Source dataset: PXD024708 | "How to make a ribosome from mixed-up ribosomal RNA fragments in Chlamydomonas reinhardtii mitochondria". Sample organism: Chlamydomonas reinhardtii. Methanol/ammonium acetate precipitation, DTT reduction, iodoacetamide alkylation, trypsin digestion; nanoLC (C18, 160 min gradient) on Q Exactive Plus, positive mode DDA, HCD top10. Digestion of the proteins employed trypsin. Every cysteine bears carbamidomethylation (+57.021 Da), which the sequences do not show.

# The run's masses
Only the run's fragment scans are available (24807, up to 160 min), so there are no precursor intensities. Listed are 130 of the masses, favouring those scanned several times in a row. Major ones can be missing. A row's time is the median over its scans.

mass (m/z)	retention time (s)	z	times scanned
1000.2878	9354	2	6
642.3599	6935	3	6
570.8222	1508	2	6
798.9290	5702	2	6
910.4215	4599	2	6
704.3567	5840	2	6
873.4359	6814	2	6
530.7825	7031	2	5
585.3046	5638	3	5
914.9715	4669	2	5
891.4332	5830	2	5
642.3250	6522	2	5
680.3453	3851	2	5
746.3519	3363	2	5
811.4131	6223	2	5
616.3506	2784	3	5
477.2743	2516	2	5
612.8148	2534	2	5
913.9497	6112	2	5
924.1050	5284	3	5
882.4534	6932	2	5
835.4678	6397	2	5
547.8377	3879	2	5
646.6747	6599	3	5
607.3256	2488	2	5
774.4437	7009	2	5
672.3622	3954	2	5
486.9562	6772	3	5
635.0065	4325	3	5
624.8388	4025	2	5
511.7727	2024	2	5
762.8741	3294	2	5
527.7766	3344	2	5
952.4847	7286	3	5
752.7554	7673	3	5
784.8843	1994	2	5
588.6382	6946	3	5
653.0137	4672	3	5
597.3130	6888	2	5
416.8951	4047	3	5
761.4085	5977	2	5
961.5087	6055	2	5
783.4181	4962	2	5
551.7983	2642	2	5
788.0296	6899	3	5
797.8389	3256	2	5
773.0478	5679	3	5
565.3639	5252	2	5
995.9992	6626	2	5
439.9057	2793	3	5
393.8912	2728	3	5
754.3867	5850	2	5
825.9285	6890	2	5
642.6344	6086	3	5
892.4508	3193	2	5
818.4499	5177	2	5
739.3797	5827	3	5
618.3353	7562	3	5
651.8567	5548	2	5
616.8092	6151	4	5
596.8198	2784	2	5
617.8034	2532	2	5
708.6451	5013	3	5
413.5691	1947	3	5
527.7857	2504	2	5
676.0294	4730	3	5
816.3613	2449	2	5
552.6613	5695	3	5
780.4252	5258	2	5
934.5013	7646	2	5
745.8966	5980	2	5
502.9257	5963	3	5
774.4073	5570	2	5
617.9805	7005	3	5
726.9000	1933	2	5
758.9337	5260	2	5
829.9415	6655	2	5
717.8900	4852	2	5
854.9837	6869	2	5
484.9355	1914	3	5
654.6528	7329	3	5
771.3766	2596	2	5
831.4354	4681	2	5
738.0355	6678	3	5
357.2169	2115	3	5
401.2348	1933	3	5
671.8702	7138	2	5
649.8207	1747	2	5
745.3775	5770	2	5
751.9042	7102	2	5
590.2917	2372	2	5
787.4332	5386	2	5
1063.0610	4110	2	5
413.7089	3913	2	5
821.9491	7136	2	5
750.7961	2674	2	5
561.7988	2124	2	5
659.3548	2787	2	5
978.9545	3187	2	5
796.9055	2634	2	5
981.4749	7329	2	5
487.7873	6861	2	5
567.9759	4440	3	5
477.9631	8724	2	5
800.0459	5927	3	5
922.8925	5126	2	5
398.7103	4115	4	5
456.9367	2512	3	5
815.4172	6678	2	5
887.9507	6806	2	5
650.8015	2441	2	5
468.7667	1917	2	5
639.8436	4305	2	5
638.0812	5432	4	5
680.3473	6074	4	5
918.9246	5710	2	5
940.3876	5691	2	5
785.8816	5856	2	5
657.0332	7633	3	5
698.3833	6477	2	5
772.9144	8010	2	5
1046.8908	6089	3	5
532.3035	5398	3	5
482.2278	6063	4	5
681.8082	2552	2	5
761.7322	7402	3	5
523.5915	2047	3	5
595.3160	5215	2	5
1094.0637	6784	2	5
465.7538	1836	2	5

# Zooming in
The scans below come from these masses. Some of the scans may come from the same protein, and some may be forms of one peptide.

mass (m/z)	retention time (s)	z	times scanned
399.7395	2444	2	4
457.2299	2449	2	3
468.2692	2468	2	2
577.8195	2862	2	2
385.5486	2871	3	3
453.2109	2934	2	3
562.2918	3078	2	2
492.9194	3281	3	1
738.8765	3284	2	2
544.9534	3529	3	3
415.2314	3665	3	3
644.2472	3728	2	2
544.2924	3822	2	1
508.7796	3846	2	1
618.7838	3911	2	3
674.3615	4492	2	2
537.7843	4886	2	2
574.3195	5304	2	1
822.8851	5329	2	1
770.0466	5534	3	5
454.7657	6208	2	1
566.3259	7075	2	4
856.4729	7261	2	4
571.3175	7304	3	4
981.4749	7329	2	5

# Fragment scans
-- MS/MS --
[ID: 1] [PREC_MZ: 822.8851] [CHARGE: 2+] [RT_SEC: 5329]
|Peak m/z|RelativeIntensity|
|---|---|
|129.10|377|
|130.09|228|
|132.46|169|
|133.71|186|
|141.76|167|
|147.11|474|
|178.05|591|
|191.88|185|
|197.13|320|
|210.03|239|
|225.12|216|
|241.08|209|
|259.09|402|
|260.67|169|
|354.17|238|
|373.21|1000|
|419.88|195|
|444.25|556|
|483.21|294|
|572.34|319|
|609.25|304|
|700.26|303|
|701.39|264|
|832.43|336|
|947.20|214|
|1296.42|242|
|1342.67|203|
Potential peptides:
#1 [Gln->pyro-Glu]-QLEECGLMEKAPEK | 99%
Protein: Small ribosomal subunit protein eS19 (CHLRE_02g106600v5, A8I403)
Ions assigned: {"y3": 373.21, "y4": 444.25, "y1": 147.11, "internal EE": 259.09, "y1-H2O": 129.10, "y7": 832.43, "a2": 197.13, "y5": 572.34, "b6": 700.26, "b4": 483.21, "y6": 701.39, "b3": 354.17, "y1-NH3": 130.09, "b2": 225.12, "internal EE-H2O": 241.08}

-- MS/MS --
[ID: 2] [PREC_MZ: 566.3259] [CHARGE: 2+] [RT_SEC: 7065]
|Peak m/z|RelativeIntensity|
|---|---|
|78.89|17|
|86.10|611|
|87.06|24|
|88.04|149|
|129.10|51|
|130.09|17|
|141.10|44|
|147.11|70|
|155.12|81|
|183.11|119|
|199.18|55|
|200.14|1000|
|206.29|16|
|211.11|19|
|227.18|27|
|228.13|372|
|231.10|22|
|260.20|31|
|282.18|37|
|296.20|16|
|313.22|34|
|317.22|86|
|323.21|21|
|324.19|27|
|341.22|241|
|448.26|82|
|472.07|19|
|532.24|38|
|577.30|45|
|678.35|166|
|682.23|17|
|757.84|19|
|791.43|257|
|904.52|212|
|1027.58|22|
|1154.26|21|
Potential peptides:
#1 NLLLTEMGLK | 99%
Protein: Large ribosomal subunit protein uL29m (CHLREDRAFT_143749, A0ABF7PHG6)
Ions assigned: {"a2": 200.14, "Imm-L/I": 86.10, "b2": 228.13, "y7": 791.43, "b3": 341.22, "y8": 904.52, "y6": 678.35, "y3": 317.22, "y4": 448.26, "y1": 147.11, "internal LL-CO": 199.18, "y1-H2O": 129.10, "y5": 577.30, "a3": 313.22, "y2": 260.20, "internal LL": 227.18, "b3-NH3": 324.19, "a1": 87.06, "internal TE": 231.10, "b3-H2O": 323.21, "b2-NH3": 211.11, "y1-NH3": 130.09}

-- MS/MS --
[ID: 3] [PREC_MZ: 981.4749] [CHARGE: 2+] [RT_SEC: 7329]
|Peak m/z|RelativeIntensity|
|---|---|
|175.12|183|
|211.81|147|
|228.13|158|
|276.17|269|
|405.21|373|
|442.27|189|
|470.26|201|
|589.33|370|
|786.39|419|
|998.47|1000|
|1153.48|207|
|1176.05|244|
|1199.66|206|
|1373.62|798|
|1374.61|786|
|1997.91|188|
Potential peptides:
#1 FKELAPYDPDWYYVR | 90%
Protein: Small ribosomal subunit protein eS19 (CHLRE_02g106600v5, A8I403)
Ions assigned: {"y7": 998.47, "y10": 1373.62, "y5": 786.39, "b3": 405.21, "b5": 589.33, "b2": 276.17, "y1": 175.12}

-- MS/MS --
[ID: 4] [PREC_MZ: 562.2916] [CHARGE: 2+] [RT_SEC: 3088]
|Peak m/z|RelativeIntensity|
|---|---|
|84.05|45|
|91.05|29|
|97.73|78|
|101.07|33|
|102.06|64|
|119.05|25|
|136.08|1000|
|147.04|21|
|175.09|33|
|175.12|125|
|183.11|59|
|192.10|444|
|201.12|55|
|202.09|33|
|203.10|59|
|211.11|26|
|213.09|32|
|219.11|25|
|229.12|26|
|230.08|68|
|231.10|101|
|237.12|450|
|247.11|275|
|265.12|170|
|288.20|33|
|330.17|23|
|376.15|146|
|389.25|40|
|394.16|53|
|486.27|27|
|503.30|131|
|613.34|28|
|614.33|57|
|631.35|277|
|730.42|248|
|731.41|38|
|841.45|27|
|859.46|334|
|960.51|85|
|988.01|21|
Potential peptides:
#1 YTEVQNTLR | 99%
Protein: Large ribosomal subunit protein uL29m (CHLREDRAFT_143749, A0ABF7PHG6)
Ions assigned: {"Imm-Y": 136.08, "a2": 237.12, "y7": 859.46, "y5": 631.35, "b2-H2O": 247.11, "y6": 730.42, "b2": 265.12, "b3-H2O": 376.15, "y4": 503.30, "y1": 175.12, "internal TE": 231.10, "y8": 960.51, "Imm-E": 102.06, "internal TE-CO": 203.10, "y5-NH3": 614.33, "internal EV-CO": 201.12, "b3": 394.16, "Imm-E-H2O": 84.05, "y3": 389.25, "Imm-Q": 101.07, "y2": 288.20, "internal TE-H2O": 213.09, "y5-H2O": 613.34, "y4-NH3": 486.27, "y7-H2O": 841.45, "internal EV": 229.12, "internal EV-H2O": 211.11, "internal TEV": 330.17}

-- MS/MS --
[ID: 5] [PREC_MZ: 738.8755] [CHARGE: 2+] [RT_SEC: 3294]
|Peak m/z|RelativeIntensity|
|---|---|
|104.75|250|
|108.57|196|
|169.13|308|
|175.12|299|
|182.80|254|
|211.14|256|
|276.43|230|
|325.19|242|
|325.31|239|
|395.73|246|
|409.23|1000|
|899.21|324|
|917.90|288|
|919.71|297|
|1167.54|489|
Potential peptides:
#1 IPVGAASVEEDPHR | 90%
Protein: Large ribosomal subunit protein uL29m (CHLREDRAFT_143749, A0ABF7PHG6)
Ions assigned: {"y3": 409.23, "y11": 1167.54, "y1": 175.12, "b2": 211.14}

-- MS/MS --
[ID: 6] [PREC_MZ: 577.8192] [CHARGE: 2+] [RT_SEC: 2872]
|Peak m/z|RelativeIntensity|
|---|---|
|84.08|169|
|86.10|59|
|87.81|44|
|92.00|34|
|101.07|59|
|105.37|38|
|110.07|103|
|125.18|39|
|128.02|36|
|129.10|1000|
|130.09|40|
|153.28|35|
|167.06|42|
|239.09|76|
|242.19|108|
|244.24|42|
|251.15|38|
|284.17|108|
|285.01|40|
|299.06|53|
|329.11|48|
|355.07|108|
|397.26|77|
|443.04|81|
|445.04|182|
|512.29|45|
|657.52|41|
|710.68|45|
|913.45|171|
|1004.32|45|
Potential peptides:
#1 LKSWQDLHK | 99%
Protein: Large ribosomal subunit protein uL29m (CHLREDRAFT_143749, A0ABF7PHG6)
Ions assigned: {"y1-H2O": 129.10, "y7": 913.45, "Imm-K-NH3": 84.08, "y2": 284.17, "b2": 242.19, "Imm-H": 110.07, "y3": 397.26, "Imm-Q": 101.07, "Imm-L/I": 86.10, "y4": 512.29, "y1-NH3": 130.09}

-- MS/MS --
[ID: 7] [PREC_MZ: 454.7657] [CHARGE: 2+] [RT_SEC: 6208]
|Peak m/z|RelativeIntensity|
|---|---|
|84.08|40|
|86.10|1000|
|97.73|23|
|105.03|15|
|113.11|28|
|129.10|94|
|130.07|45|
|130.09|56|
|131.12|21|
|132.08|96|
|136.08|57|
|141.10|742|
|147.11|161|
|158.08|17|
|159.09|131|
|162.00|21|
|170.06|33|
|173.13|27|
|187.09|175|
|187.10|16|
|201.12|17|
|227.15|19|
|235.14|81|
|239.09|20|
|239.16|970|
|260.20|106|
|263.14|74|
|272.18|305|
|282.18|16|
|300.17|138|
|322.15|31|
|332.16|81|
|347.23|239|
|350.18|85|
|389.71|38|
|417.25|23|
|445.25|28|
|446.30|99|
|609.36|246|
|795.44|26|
Potential peptides:
#1 LWYVSLK | 99%
Protein: Large ribosomal subunit protein uL29m (CHLREDRAFT_143749, A0ABF7PHG6)
Ions assigned: {"Imm-L/I": 86.10, "a2": 272.18, "y5": 609.36, "y3": 347.23, "y1": 147.11, "b2": 300.17, "Imm-W": 159.09, "y2": 260.20, "y4": 446.30, "y1-H2O": 129.10, "internal YV-CO": 235.14, "internal YV": 263.14, "Imm-Y": 136.08, "y1-NH3": 130.09, "Imm-K-NH3": 84.08, "y6-NH3^2": 389.71, "internal SL-CO": 173.13, "y6": 795.44, "internal SL": 201.12}

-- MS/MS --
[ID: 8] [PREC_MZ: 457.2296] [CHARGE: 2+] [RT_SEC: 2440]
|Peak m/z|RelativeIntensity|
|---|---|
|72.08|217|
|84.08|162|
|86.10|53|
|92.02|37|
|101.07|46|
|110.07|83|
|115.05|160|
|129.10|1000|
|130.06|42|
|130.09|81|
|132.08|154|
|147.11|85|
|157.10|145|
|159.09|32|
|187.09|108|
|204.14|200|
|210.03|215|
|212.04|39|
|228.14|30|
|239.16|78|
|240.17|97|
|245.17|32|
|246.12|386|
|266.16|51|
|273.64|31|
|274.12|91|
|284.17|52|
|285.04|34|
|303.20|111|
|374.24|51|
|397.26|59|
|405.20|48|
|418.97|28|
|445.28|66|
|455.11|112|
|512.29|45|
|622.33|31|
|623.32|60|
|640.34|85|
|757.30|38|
Compared with scan 6, this peptide measures about 241.18 Da lighter. Recurring here: scan 6's y2, y3 and y4.
Potential peptides:
#1 SWQDLHK | 95%
Protein: Large ribosomal subunit protein uL29m (CHLREDRAFT_143749, A0ABF7PHG6)
Ions assigned: {"y1-H2O": 129.10, "a2": 246.12, "Imm-K-NH3": 84.08, "b2": 274.12, "y1": 147.11, "y5": 640.34, "Imm-H": 110.07, "y1-NH3": 130.09, "y5-NH3": 623.32, "y3": 397.26, "Imm-L/I": 86.10, "y2": 284.17, "y2-H2O": 266.16, "y6-NH3^2": 405.20, "Imm-Q": 101.07, "y4": 512.29, "Imm-W": 159.09, "y5-H2O": 622.33}

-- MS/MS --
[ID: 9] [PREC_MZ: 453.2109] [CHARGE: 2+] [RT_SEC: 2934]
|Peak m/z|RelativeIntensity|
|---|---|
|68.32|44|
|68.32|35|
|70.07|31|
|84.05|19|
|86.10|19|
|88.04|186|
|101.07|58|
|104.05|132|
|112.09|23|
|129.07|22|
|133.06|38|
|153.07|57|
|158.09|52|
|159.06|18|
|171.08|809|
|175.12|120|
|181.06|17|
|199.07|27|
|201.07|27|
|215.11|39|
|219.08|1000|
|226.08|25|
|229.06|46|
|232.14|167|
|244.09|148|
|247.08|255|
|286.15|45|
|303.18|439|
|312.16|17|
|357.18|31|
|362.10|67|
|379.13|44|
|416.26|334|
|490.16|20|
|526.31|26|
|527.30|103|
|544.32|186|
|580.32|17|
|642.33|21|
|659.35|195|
Potential peptides:
#1 DMDQIAGR | 99%
Protein: Small ribosomal subunit protein eS19 (CHLRE_02g106600v5, A8I403)
Ions assigned: {"a2": 219.08, "y3": 303.18, "y4": 416.26, "b2": 247.08, "y6": 659.35, "a1": 88.04, "y5": 544.32, "y2": 232.14, "internal DQ": 244.09, "Imm-M": 104.05, "y1": 175.12, "y5-NH3": 527.30, "b3": 362.10, "Imm-Q": 101.07, "y1-NH3": 158.09, "b2-H2O": 229.06, "y3-NH3": 286.15, "y2-NH3": 215.11, "internal DQI": 357.18, "Imm-R-NH3": 112.09, "internal AG": 129.07, "y6-NH3": 642.33, "b4": 490.16, "Imm-L/I": 86.10, "Imm-Q-NH3": 84.05}

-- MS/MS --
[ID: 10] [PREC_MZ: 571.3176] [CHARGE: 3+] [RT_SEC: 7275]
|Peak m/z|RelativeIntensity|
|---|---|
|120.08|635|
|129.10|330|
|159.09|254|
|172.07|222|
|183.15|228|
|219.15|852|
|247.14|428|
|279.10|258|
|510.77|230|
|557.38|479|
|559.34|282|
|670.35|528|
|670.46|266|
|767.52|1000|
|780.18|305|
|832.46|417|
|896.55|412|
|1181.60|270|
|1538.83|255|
Potential peptides:
#1 ANDKIQLPSWVDVVK | 60%
Protein: Small ribosomal subunit protein eS19 (CHLRE_02g106600v5, A8I403), if the peptide is right
Ions assigned: {"b6": 670.35, "y7": 832.46, "y1-H2O": 129.10, "y5": 559.34, "Imm-W": 159.09}

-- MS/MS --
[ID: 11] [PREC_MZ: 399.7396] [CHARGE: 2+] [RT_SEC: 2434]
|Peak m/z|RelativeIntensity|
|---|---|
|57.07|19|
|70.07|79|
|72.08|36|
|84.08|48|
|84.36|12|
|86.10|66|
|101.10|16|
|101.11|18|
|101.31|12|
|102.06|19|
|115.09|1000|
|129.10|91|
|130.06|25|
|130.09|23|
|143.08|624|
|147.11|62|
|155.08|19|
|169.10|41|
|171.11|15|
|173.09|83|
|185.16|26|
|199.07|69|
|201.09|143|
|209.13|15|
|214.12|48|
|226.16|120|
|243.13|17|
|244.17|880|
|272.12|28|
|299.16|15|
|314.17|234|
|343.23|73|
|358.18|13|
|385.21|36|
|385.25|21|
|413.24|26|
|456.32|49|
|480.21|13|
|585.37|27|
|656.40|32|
Potential peptides:
#1 AAAELVPK | 99%
Protein: Large ribosomal subunit protein uL29m (CHLREDRAFT_143749, A0ABF7PHG6)
Ions assigned: {"a2": 115.09, "y2": 244.17, "b2": 143.08, "internal AEL": 314.17, "internal AE": 201.09, "y2-H2O": 226.16, "y1-H2O": 129.10, "internal AE-CO": 173.09, "Imm-P": 70.07, "y3": 343.23, "Imm-L/I": 86.10, "y1": 147.11, "y4": 456.32, "b3": 214.12, "Imm-K-NH3": 84.08, "internal AAEL": 385.21, "Imm-V": 72.08, "y6": 656.40, "internal AAE": 272.12, "y5": 585.37, "internal AELV": 413.24, "y1-NH3": 130.09, "Imm-E": 102.06, "Imm-K": 101.11, "internal EL": 243.13}

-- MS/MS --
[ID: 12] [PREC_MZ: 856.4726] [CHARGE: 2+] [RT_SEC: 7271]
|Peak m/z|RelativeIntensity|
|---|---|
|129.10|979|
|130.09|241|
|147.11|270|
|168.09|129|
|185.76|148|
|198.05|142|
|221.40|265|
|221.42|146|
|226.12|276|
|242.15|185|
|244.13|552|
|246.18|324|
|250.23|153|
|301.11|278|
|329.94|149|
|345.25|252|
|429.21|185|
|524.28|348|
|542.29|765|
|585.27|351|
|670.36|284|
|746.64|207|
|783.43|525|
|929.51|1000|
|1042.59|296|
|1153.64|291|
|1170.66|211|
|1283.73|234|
Potential peptides:
#1 ANDKIQLPSWVDVVK | 99%
Protein: Small ribosomal subunit protein eS19 (CHLRE_02g106600v5, A8I403)
Ions assigned: {"y8": 929.51, "y1-H2O": 129.10, "b5": 542.29, "internal DK": 244.13, "b7": 783.43, "internal PSWVD": 585.27, "b5-H2O": 524.28, "y2": 246.18, "y9": 1042.59, "y10-NH3": 1153.64, "b6": 670.36, "b3": 301.11, "y1": 147.11, "y3": 345.25, "y1-NH3": 130.09, "y11": 1283.73, "y10": 1170.66, "internal IQ": 242.15, "b4": 429.21}

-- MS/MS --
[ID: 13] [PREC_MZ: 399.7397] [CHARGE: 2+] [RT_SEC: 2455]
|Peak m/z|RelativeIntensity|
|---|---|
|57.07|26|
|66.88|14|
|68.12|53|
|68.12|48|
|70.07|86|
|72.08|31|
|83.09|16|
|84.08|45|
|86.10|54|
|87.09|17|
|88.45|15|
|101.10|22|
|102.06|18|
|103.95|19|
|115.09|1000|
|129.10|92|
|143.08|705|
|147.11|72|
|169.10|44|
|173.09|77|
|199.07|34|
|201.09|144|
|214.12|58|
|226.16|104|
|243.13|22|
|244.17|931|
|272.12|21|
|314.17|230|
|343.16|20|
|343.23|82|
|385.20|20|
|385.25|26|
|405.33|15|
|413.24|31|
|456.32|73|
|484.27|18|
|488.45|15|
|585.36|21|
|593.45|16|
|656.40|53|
Same precursor as scan 11 and at about the same time. Shared peaks include that scan's b2, b3, y1, y2, y3, y4, y5 and y6.
Potential peptides:
#1 AAAELVPK | 99%
Protein: Large ribosomal subunit protein uL29m (CHLREDRAFT_143749, A0ABF7PHG6)
Ions assigned: {"a2": 115.09, "y2": 244.17, "b2": 143.08, "internal AEL": 314.17, "internal AE": 201.09, "y2-H2O": 226.16, "y1-H2O": 129.10, "Imm-P": 70.07, "y3": 343.23, "internal AE-CO": 173.09, "y4": 456.32, "y1": 147.11, "b3": 214.12, "Imm-L/I": 86.10, "y6": 656.40, "Imm-K-NH3": 84.08, "Imm-V": 72.08, "internal AELV": 413.24, "internal EL": 243.13, "y5": 585.36, "internal AAE": 272.12, "b4": 343.16, "Imm-E": 102.06}

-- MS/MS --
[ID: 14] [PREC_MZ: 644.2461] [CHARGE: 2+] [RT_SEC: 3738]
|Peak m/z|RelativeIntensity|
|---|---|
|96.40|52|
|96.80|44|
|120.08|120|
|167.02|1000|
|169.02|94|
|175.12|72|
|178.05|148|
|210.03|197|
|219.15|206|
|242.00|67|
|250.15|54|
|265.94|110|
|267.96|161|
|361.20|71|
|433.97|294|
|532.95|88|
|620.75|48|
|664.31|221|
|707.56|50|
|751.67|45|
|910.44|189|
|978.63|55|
Potential peptides: not identified

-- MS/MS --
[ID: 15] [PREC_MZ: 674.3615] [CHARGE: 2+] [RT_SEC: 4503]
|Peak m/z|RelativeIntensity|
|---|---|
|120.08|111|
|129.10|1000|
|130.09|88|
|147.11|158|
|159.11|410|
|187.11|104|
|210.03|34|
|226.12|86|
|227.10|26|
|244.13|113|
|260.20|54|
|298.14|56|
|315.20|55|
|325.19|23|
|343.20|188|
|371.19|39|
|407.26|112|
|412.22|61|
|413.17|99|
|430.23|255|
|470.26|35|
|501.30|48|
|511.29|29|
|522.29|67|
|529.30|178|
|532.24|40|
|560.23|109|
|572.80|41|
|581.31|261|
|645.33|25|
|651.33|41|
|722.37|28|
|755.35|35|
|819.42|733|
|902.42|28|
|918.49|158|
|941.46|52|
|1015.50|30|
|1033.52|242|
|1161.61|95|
Potential peptides:
#1 SVKDVPAEDFIK | 99%
Protein: Small ribosomal subunit protein eS19 (CHLRE_02g106600v5, A8I403)
Ions assigned: {"y1-H2O": 129.10, "y7": 819.42, "a2": 159.11, "y10^2": 581.31, "b4": 430.23, "y9": 1033.52, "internal VKD": 343.20, "b5": 529.30, "y1": 147.11, "y8": 918.49, "internal KD": 244.13, "y3": 407.26, "Imm-F": 120.08, "internal PAEDF": 560.23, "b2": 187.11, "internal PAED": 413.17, "y10": 1161.61, "y1-NH3": 130.09, "y4": 522.29, "b4-H2O": 412.22, "internal PAE": 298.14, "b3": 315.20, "y2": 260.20, "b9": 941.46, "a5": 501.30, "y5": 651.33, "y10-NH3^2": 572.80, "y9-H2O": 1015.50, "b5-H2O": 511.29, "y6": 722.37}

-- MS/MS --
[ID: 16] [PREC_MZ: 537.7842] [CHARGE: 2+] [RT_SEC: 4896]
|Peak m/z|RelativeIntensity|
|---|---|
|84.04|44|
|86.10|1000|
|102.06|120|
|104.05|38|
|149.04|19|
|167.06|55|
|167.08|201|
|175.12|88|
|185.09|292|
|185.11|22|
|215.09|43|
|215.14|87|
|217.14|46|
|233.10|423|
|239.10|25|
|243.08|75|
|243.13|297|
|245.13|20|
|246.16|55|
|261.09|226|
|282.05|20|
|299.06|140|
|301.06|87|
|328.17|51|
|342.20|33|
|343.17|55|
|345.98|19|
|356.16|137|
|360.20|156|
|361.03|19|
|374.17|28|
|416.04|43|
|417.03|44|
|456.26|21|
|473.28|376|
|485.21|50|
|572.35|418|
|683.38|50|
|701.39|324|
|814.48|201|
Potential peptides:
#1 EMLEVINAR | 99%
Protein: Large ribosomal subunit protein uL29m (CHLREDRAFT_143749, A0ABF7PHG6)
Ions assigned: {"Imm-L/I": 86.10, "a2": 233.10, "y5": 572.35, "y4": 473.28, "y6": 701.39, "internal LE": 243.13, "b2": 261.09, "y7": 814.48, "y3": 360.20, "b3-H2O": 356.16, "a1": 102.06, "y1": 175.12, "internal LE-CO": 215.14, "b2-H2O": 243.08, "y3-NH3": 343.17, "y2": 246.16, "b4-H2O": 485.21, "y6-H2O": 683.38, "internal ML-CO": 217.14, "Imm-E-H2O": 84.04, "Imm-M": 104.05, "internal LEV": 342.20, "b3": 374.17, "y4-NH3": 456.26, "internal ML": 245.13}

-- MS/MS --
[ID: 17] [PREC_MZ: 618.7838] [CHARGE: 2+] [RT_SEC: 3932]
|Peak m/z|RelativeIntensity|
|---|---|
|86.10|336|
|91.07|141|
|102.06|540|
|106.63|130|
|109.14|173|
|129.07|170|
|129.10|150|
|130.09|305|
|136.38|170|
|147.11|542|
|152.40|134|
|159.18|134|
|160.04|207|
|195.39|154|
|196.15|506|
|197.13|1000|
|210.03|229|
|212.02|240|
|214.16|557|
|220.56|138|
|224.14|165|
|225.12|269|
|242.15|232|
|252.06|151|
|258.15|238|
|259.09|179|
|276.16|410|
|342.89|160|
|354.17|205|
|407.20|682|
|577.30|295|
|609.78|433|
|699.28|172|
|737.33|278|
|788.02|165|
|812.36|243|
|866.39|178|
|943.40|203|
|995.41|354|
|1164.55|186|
Potential peptides:
#1 QLEECGLMEK | 99%
Protein: Small ribosomal subunit protein eS19 (CHLRE_02g106600v5, A8I403)
Ions assigned: {"y3": 407.20, "a2": 214.16, "y1": 147.11, "Imm-E": 102.06, "parent-H2O^2": 609.78, "y2": 276.16, "y8": 995.41, "Imm-L/I": 86.10, "y1-NH3": 130.09, "y5": 577.30, "y6": 737.33, "b2-NH3": 225.12, "b7-H2O": 812.36, "y2-H2O": 258.15, "b2": 242.15, "b3-NH3": 354.17, "b8-H2O": 943.40, "internal EE": 259.09, "b6-H2O": 699.28, "b2-H2O": 224.14, "y1-H2O": 129.10}

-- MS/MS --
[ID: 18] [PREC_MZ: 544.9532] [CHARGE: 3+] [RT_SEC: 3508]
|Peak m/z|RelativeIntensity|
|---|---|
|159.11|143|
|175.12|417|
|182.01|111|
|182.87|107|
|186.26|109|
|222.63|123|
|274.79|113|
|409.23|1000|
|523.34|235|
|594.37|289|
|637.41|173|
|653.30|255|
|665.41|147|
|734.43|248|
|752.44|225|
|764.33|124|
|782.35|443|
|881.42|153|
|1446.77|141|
Potential peptides:
#1 RIPVGAASVEEDPHR | 99%
Protein: Large ribosomal subunit protein uL29m (CHLREDRAFT_143749, A0ABF7PHG6)
Ions assigned: {"y3": 409.23, "y6": 782.35, "y1": 175.12, "b6": 594.37, "y5": 653.30, "b8-H2O": 734.43, "b5": 523.34, "b8": 752.44, "a7": 637.41, "y7": 881.42, "b7": 665.41, "y6-H2O": 764.33}

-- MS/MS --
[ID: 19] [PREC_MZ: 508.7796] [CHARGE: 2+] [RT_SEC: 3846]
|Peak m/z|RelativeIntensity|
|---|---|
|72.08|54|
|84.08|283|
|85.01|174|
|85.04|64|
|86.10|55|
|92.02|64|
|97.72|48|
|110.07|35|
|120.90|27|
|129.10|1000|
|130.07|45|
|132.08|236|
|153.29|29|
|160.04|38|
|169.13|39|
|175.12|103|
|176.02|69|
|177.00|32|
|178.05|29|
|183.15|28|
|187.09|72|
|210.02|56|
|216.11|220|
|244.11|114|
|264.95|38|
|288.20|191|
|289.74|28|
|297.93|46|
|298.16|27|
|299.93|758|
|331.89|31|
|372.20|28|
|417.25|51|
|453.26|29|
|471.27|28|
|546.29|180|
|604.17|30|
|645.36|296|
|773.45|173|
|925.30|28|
Potential peptides:
#1 GWKVEELR | 98%
Protein: Large ribosomal subunit protein uL29m (CHLREDRAFT_143749, A0ABF7PHG6)
Ions assigned: {"y5": 645.36, "Imm-K-NH3": 84.08, "a2": 216.11, "y2": 288.20, "y4": 546.29, "y6": 773.45, "b2": 244.11, "y1": 175.12, "Imm-L/I": 86.10, "Imm-V": 72.08, "y3": 417.25, "b4-H2O": 453.26, "b3": 372.20, "b4": 471.27}

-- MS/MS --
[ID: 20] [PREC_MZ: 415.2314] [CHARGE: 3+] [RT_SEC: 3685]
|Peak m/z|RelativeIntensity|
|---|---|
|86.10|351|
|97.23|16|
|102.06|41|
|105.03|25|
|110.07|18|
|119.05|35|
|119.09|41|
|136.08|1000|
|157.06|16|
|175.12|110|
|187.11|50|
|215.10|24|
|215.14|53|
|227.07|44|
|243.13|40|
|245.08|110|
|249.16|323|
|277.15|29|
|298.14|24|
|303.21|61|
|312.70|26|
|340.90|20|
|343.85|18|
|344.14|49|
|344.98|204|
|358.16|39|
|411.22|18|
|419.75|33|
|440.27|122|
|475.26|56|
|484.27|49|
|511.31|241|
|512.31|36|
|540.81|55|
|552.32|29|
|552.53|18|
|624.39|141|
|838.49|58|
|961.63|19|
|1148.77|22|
Potential peptides:
#1 YLEDVIAHKR | 99%
Protein: Uncharacterized protein (CHLRE_13g568900v5, A8HS59)
Ions assigned: {"Imm-Y": 136.08, "Imm-L/I": 86.10, "a2": 249.16, "y4": 511.31, "y5": 624.39, "y3": 440.27, "y1": 175.12, "internal ED": 245.08, "y2": 303.21, "y7": 838.49, "y8-H2O^2": 475.26, "y9^2": 540.81, "internal LE-CO": 215.14, "internal DV-CO": 187.11, "y8^2": 484.27, "internal EDV": 344.14, "internal ED-H2O": 227.07, "Imm-E": 102.06, "internal LE": 243.13, "internal LED": 358.16, "y7^2": 419.75, "b2": 277.15, "y5^2": 312.70, "internal DV": 215.10, "Imm-H": 110.07}

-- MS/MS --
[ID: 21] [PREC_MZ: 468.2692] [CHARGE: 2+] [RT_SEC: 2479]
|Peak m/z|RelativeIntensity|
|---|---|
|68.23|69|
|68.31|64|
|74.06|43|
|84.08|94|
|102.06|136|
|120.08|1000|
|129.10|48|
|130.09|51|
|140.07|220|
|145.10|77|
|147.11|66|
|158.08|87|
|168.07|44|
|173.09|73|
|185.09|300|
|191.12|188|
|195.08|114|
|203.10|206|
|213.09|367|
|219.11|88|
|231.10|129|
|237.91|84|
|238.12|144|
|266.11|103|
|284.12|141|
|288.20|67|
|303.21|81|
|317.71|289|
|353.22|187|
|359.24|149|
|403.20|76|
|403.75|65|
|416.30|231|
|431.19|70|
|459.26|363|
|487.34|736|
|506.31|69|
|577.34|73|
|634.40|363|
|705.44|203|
Potential peptides:
#1 ETAFALRK | 99%
Protein: Uncharacterized protein (CHLRE_13g568900v5, A8HS59)
Ions assigned: {"Imm-F": 120.08, "y4": 487.34, "b2-H2O": 213.09, "y5": 634.40, "parent-H2O^2": 459.26, "y5^2": 317.71, "y3": 416.30, "a2": 203.10, "y6": 705.44, "internal AF-CO": 191.12, "y6^2": 353.22, "b3-H2O": 284.12, "a1": 102.06, "b2": 231.10, "Imm-K-NH3": 84.08, "internal AF": 219.11, "y2": 303.21, "internal TA-CO": 145.10, "internal TA": 173.09, "b4-H2O": 431.19, "y1": 147.11, "y7^2": 403.75, "y1-NH3": 130.09, "y1-H2O": 129.10, "Imm-T": 74.06}

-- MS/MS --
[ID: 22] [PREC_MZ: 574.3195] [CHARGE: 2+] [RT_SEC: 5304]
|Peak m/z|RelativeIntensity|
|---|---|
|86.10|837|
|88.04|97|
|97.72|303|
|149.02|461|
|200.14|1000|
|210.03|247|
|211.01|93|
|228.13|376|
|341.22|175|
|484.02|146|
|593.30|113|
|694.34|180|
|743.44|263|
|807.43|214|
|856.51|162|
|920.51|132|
Against scan 2, the neutral mass is about 15.99 Da heavier. Recurring here: that scan's b2 and b3. Moved by the same mass: scan 2's y5 to 593.30, y6 to 694.34, y7 to 807.43, y8 to 920.51.
Potential peptides:
#1 NLLLTEM[Oxidation]GLK | 65%
Protein: Large ribosomal subunit protein uL29m (CHLREDRAFT_143749, A0ABF7PHG6), if the peptide is right
Ions assigned: {"a2": 200.14, "Imm-L/I": 86.10, "b2": 228.13, "y7": 807.43, "y6": 694.34, "b3": 341.22, "y8-CH4SO": 856.51, "y8": 920.51, "y5": 593.30}

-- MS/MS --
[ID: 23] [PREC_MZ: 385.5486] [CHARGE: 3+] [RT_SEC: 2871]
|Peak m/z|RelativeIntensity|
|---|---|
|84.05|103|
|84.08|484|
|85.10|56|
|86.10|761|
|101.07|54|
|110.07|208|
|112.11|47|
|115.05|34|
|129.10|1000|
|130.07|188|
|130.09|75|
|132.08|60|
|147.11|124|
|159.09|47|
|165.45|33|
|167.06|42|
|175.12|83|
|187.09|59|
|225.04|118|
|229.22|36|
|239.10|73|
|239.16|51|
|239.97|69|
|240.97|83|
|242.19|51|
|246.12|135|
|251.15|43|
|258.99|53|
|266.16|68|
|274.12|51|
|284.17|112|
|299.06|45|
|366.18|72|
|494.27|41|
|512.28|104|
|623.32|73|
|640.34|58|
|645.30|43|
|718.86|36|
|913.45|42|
Same neutral mass as scan 6, in a different charge state and at about the same time. The peaks in common include that scan's b2, y2, y4 and y7.
Potential peptides:
#1 LKSWQDLHK | 99%
Protein: Large ribosomal subunit protein uL29m (CHLREDRAFT_143749, A0ABF7PHG6)
Ions assigned: {"y1-H2O": 129.10, "Imm-L/I": 86.10, "Imm-K-NH3": 84.08, "Imm-H": 110.07, "y1": 147.11, "y2": 284.17, "y4": 512.28, "Imm-Q-NH3": 84.05, "y1-NH3": 130.09, "y5-NH3": 623.32, "internal DLH": 366.18, "y2-H2O": 266.16, "y5": 640.34, "Imm-Q": 101.07, "b2": 242.19, "Imm-W": 159.09, "y7": 913.45, "y4-H2O": 494.27}

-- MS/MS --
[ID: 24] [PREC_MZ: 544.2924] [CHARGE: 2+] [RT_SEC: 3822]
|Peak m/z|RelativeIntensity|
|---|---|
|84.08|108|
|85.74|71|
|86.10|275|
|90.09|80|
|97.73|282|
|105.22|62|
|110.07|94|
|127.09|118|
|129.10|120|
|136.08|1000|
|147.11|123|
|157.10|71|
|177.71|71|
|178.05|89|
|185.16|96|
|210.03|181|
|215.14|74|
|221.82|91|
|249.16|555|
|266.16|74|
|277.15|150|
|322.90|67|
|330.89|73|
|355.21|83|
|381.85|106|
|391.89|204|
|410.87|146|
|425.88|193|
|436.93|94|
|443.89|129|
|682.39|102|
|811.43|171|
Relative to scan 20, this peptide measures about 156.10 Da lighter. The peaks in common include scan 20's b2. Moved by the same mass: that scan's y2 to 147.11 (y1 here), y4 to 355.21 (y3 here), y7 to 682.39 (y6 here).
Potential peptides:
#1 YLEDVIAHK | 98%
Protein: Uncharacterized protein (CHLRE_13g568900v5, A8HS59)
Ions assigned: {"Imm-Y": 136.08, "a2": 249.16, "Imm-L/I": 86.10, "y7": 811.43, "b2": 277.15, "y1": 147.11, "y1-H2O": 129.10, "Imm-K-NH3": 84.08, "y6": 682.39, "Imm-H": 110.07, "y3": 355.21}

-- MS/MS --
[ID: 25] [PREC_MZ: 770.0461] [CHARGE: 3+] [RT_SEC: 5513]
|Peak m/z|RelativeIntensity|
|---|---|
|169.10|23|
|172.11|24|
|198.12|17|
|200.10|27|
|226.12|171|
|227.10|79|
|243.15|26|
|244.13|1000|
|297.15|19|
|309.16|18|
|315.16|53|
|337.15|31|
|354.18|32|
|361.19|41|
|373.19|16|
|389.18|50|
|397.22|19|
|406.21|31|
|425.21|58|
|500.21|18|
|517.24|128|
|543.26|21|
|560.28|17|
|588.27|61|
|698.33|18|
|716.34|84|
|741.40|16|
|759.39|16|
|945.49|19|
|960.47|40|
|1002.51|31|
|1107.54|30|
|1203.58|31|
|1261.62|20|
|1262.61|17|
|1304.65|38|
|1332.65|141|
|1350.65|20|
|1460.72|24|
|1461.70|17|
Potential peptides: unknown

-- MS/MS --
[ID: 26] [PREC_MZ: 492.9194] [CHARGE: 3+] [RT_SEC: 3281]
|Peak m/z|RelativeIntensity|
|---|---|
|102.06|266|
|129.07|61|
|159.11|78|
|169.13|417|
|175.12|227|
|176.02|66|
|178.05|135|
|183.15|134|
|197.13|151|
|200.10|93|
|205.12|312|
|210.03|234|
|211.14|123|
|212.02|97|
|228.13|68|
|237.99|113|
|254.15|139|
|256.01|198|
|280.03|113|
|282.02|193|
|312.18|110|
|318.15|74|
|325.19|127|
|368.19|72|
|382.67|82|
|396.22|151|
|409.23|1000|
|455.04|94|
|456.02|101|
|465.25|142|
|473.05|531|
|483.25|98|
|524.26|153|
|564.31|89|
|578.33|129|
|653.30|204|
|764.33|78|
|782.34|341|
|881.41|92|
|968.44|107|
The same neutral mass as scan 5, at another charge and at about the same time. Recurring here: that scan's b2, y1 and y3.
Potential peptides:
#1 IPVGAASVEEDPHR | 99%
Protein: Large ribosomal subunit protein uL29m (CHLREDRAFT_143749, A0ABF7PHG6)
Ions assigned: {"y3": 409.23, "internal PV-CO": 169.13, "y6": 782.34, "y3^2": 205.12, "Imm-E": 102.06, "y1": 175.12, "y5": 653.30, "y4": 524.26, "internal PV": 197.13, "internal PVGAA": 396.22, "internal PVG": 254.15, "a2": 183.15, "b7-H2O": 578.33, "internal PVGA": 325.19, "b2": 211.14, "y2": 312.18, "y8": 968.44, "internal PVGAAS": 483.25, "internal GAA": 200.10, "y7": 881.41, "y6-H2O^2": 382.67, "y6-H2O": 764.33, "y5-H2O^2": 318.15, "internal VGA": 228.13, "internal GA": 129.07}

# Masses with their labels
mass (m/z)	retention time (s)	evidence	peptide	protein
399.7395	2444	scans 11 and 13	AAAELVPK	Large ribosomal subunit protein uL29m (A0ABF7PHG6)
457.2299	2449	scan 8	SWQDLHK	Large ribosomal subunit protein uL29m (A0ABF7PHG6)
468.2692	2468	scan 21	ETAFALRK	Uncharacterized protein (A8HS59)
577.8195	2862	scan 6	LKSWQDLHK	Large ribosomal subunit protein uL29m (A0ABF7PHG6)
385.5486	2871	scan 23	LKSWQDLHK	Large ribosomal subunit protein uL29m (A0ABF7PHG6)
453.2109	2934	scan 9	DMDQIAGR	Small ribosomal subunit protein eS19 (A8I403)
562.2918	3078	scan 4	YTEVQNTLR	Large ribosomal subunit protein uL29m (A0ABF7PHG6)
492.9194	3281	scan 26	IPVGAASVEEDPHR	Large ribosomal subunit protein uL29m (A0ABF7PHG6)
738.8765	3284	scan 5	IPVGAASVEEDPHR	Large ribosomal subunit protein uL29m (A0ABF7PHG6)
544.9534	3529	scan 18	RIPVGAASVEEDPHR	Large ribosomal subunit protein uL29m (A0ABF7PHG6)
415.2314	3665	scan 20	YLEDVIAHKR	Uncharacterized protein (A8HS59)
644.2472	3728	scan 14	unknown	-
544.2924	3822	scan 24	YLEDVIAHK	Uncharacterized protein (A8HS59)
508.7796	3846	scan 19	GWKVEELR	Large ribosomal subunit protein uL29m (A0ABF7PHG6)
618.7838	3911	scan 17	QLEECGLMEK	Small ribosomal subunit protein eS19 (A8I403)
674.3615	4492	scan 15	SVKDVPAEDFIK	Small ribosomal subunit protein eS19 (A8I403)
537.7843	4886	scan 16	EMLEVINAR	Large ribosomal subunit protein uL29m (A0ABF7PHG6)
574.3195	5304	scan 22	NLLLTEM[Oxidation]GLK (uncertain)	Large ribosomal subunit protein uL29m (A0ABF7PHG6), if the peptide is right
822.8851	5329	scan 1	[Gln->pyro-Glu]-QLEECGLMEKAPEK	Small ribosomal subunit protein eS19 (A8I403)
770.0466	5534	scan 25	unknown	-
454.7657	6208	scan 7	LWYVSLK	Large ribosomal subunit protein uL29m (A0ABF7PHG6)
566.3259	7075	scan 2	NLLLTEMGLK	Large ribosomal subunit protein uL29m (A0ABF7PHG6)
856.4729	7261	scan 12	ANDKIQLPSWVDVVK	Small ribosomal subunit protein eS19 (A8I403)
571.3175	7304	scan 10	ANDKIQLPSWVDVVK (uncertain)	Small ribosomal subunit protein eS19 (A8I403), if the peptide is right
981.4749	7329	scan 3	FKELAPYDPDWYYVR	Small ribosomal subunit protein eS19 (A8I403)

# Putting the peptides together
- Scans 1, 3, 9, 12, 15 and 17: 6 peptides of Small ribosomal subunit protein eS19 (CHLRE_02g106600v5, A8I403). These scans cover residues 8-19, 27-41, 45-59, 110-123 and 134-141 of its 150 residues. Scan 10 may belong here too.
- Scans 2, 4, 5, 6, 7, 8, 11, 13, 16, 18, 19, 23 and 26: 10 peptides of Large ribosomal subunit protein uL29m (CHLREDRAFT_143749, A0ABF7PHG6). These scans cover residues 25-48, 51-60, 73-87, 90-98, 108-115 and 119-127 of its 127 residues. Scan 22 may belong here too.
- Scans 20, 21 and 24: 3 peptides of Uncharacterized protein (CHLRE_13g568900v5, A8HS59). These scans cover residues 31-38 and 47-56 of its 186 residues.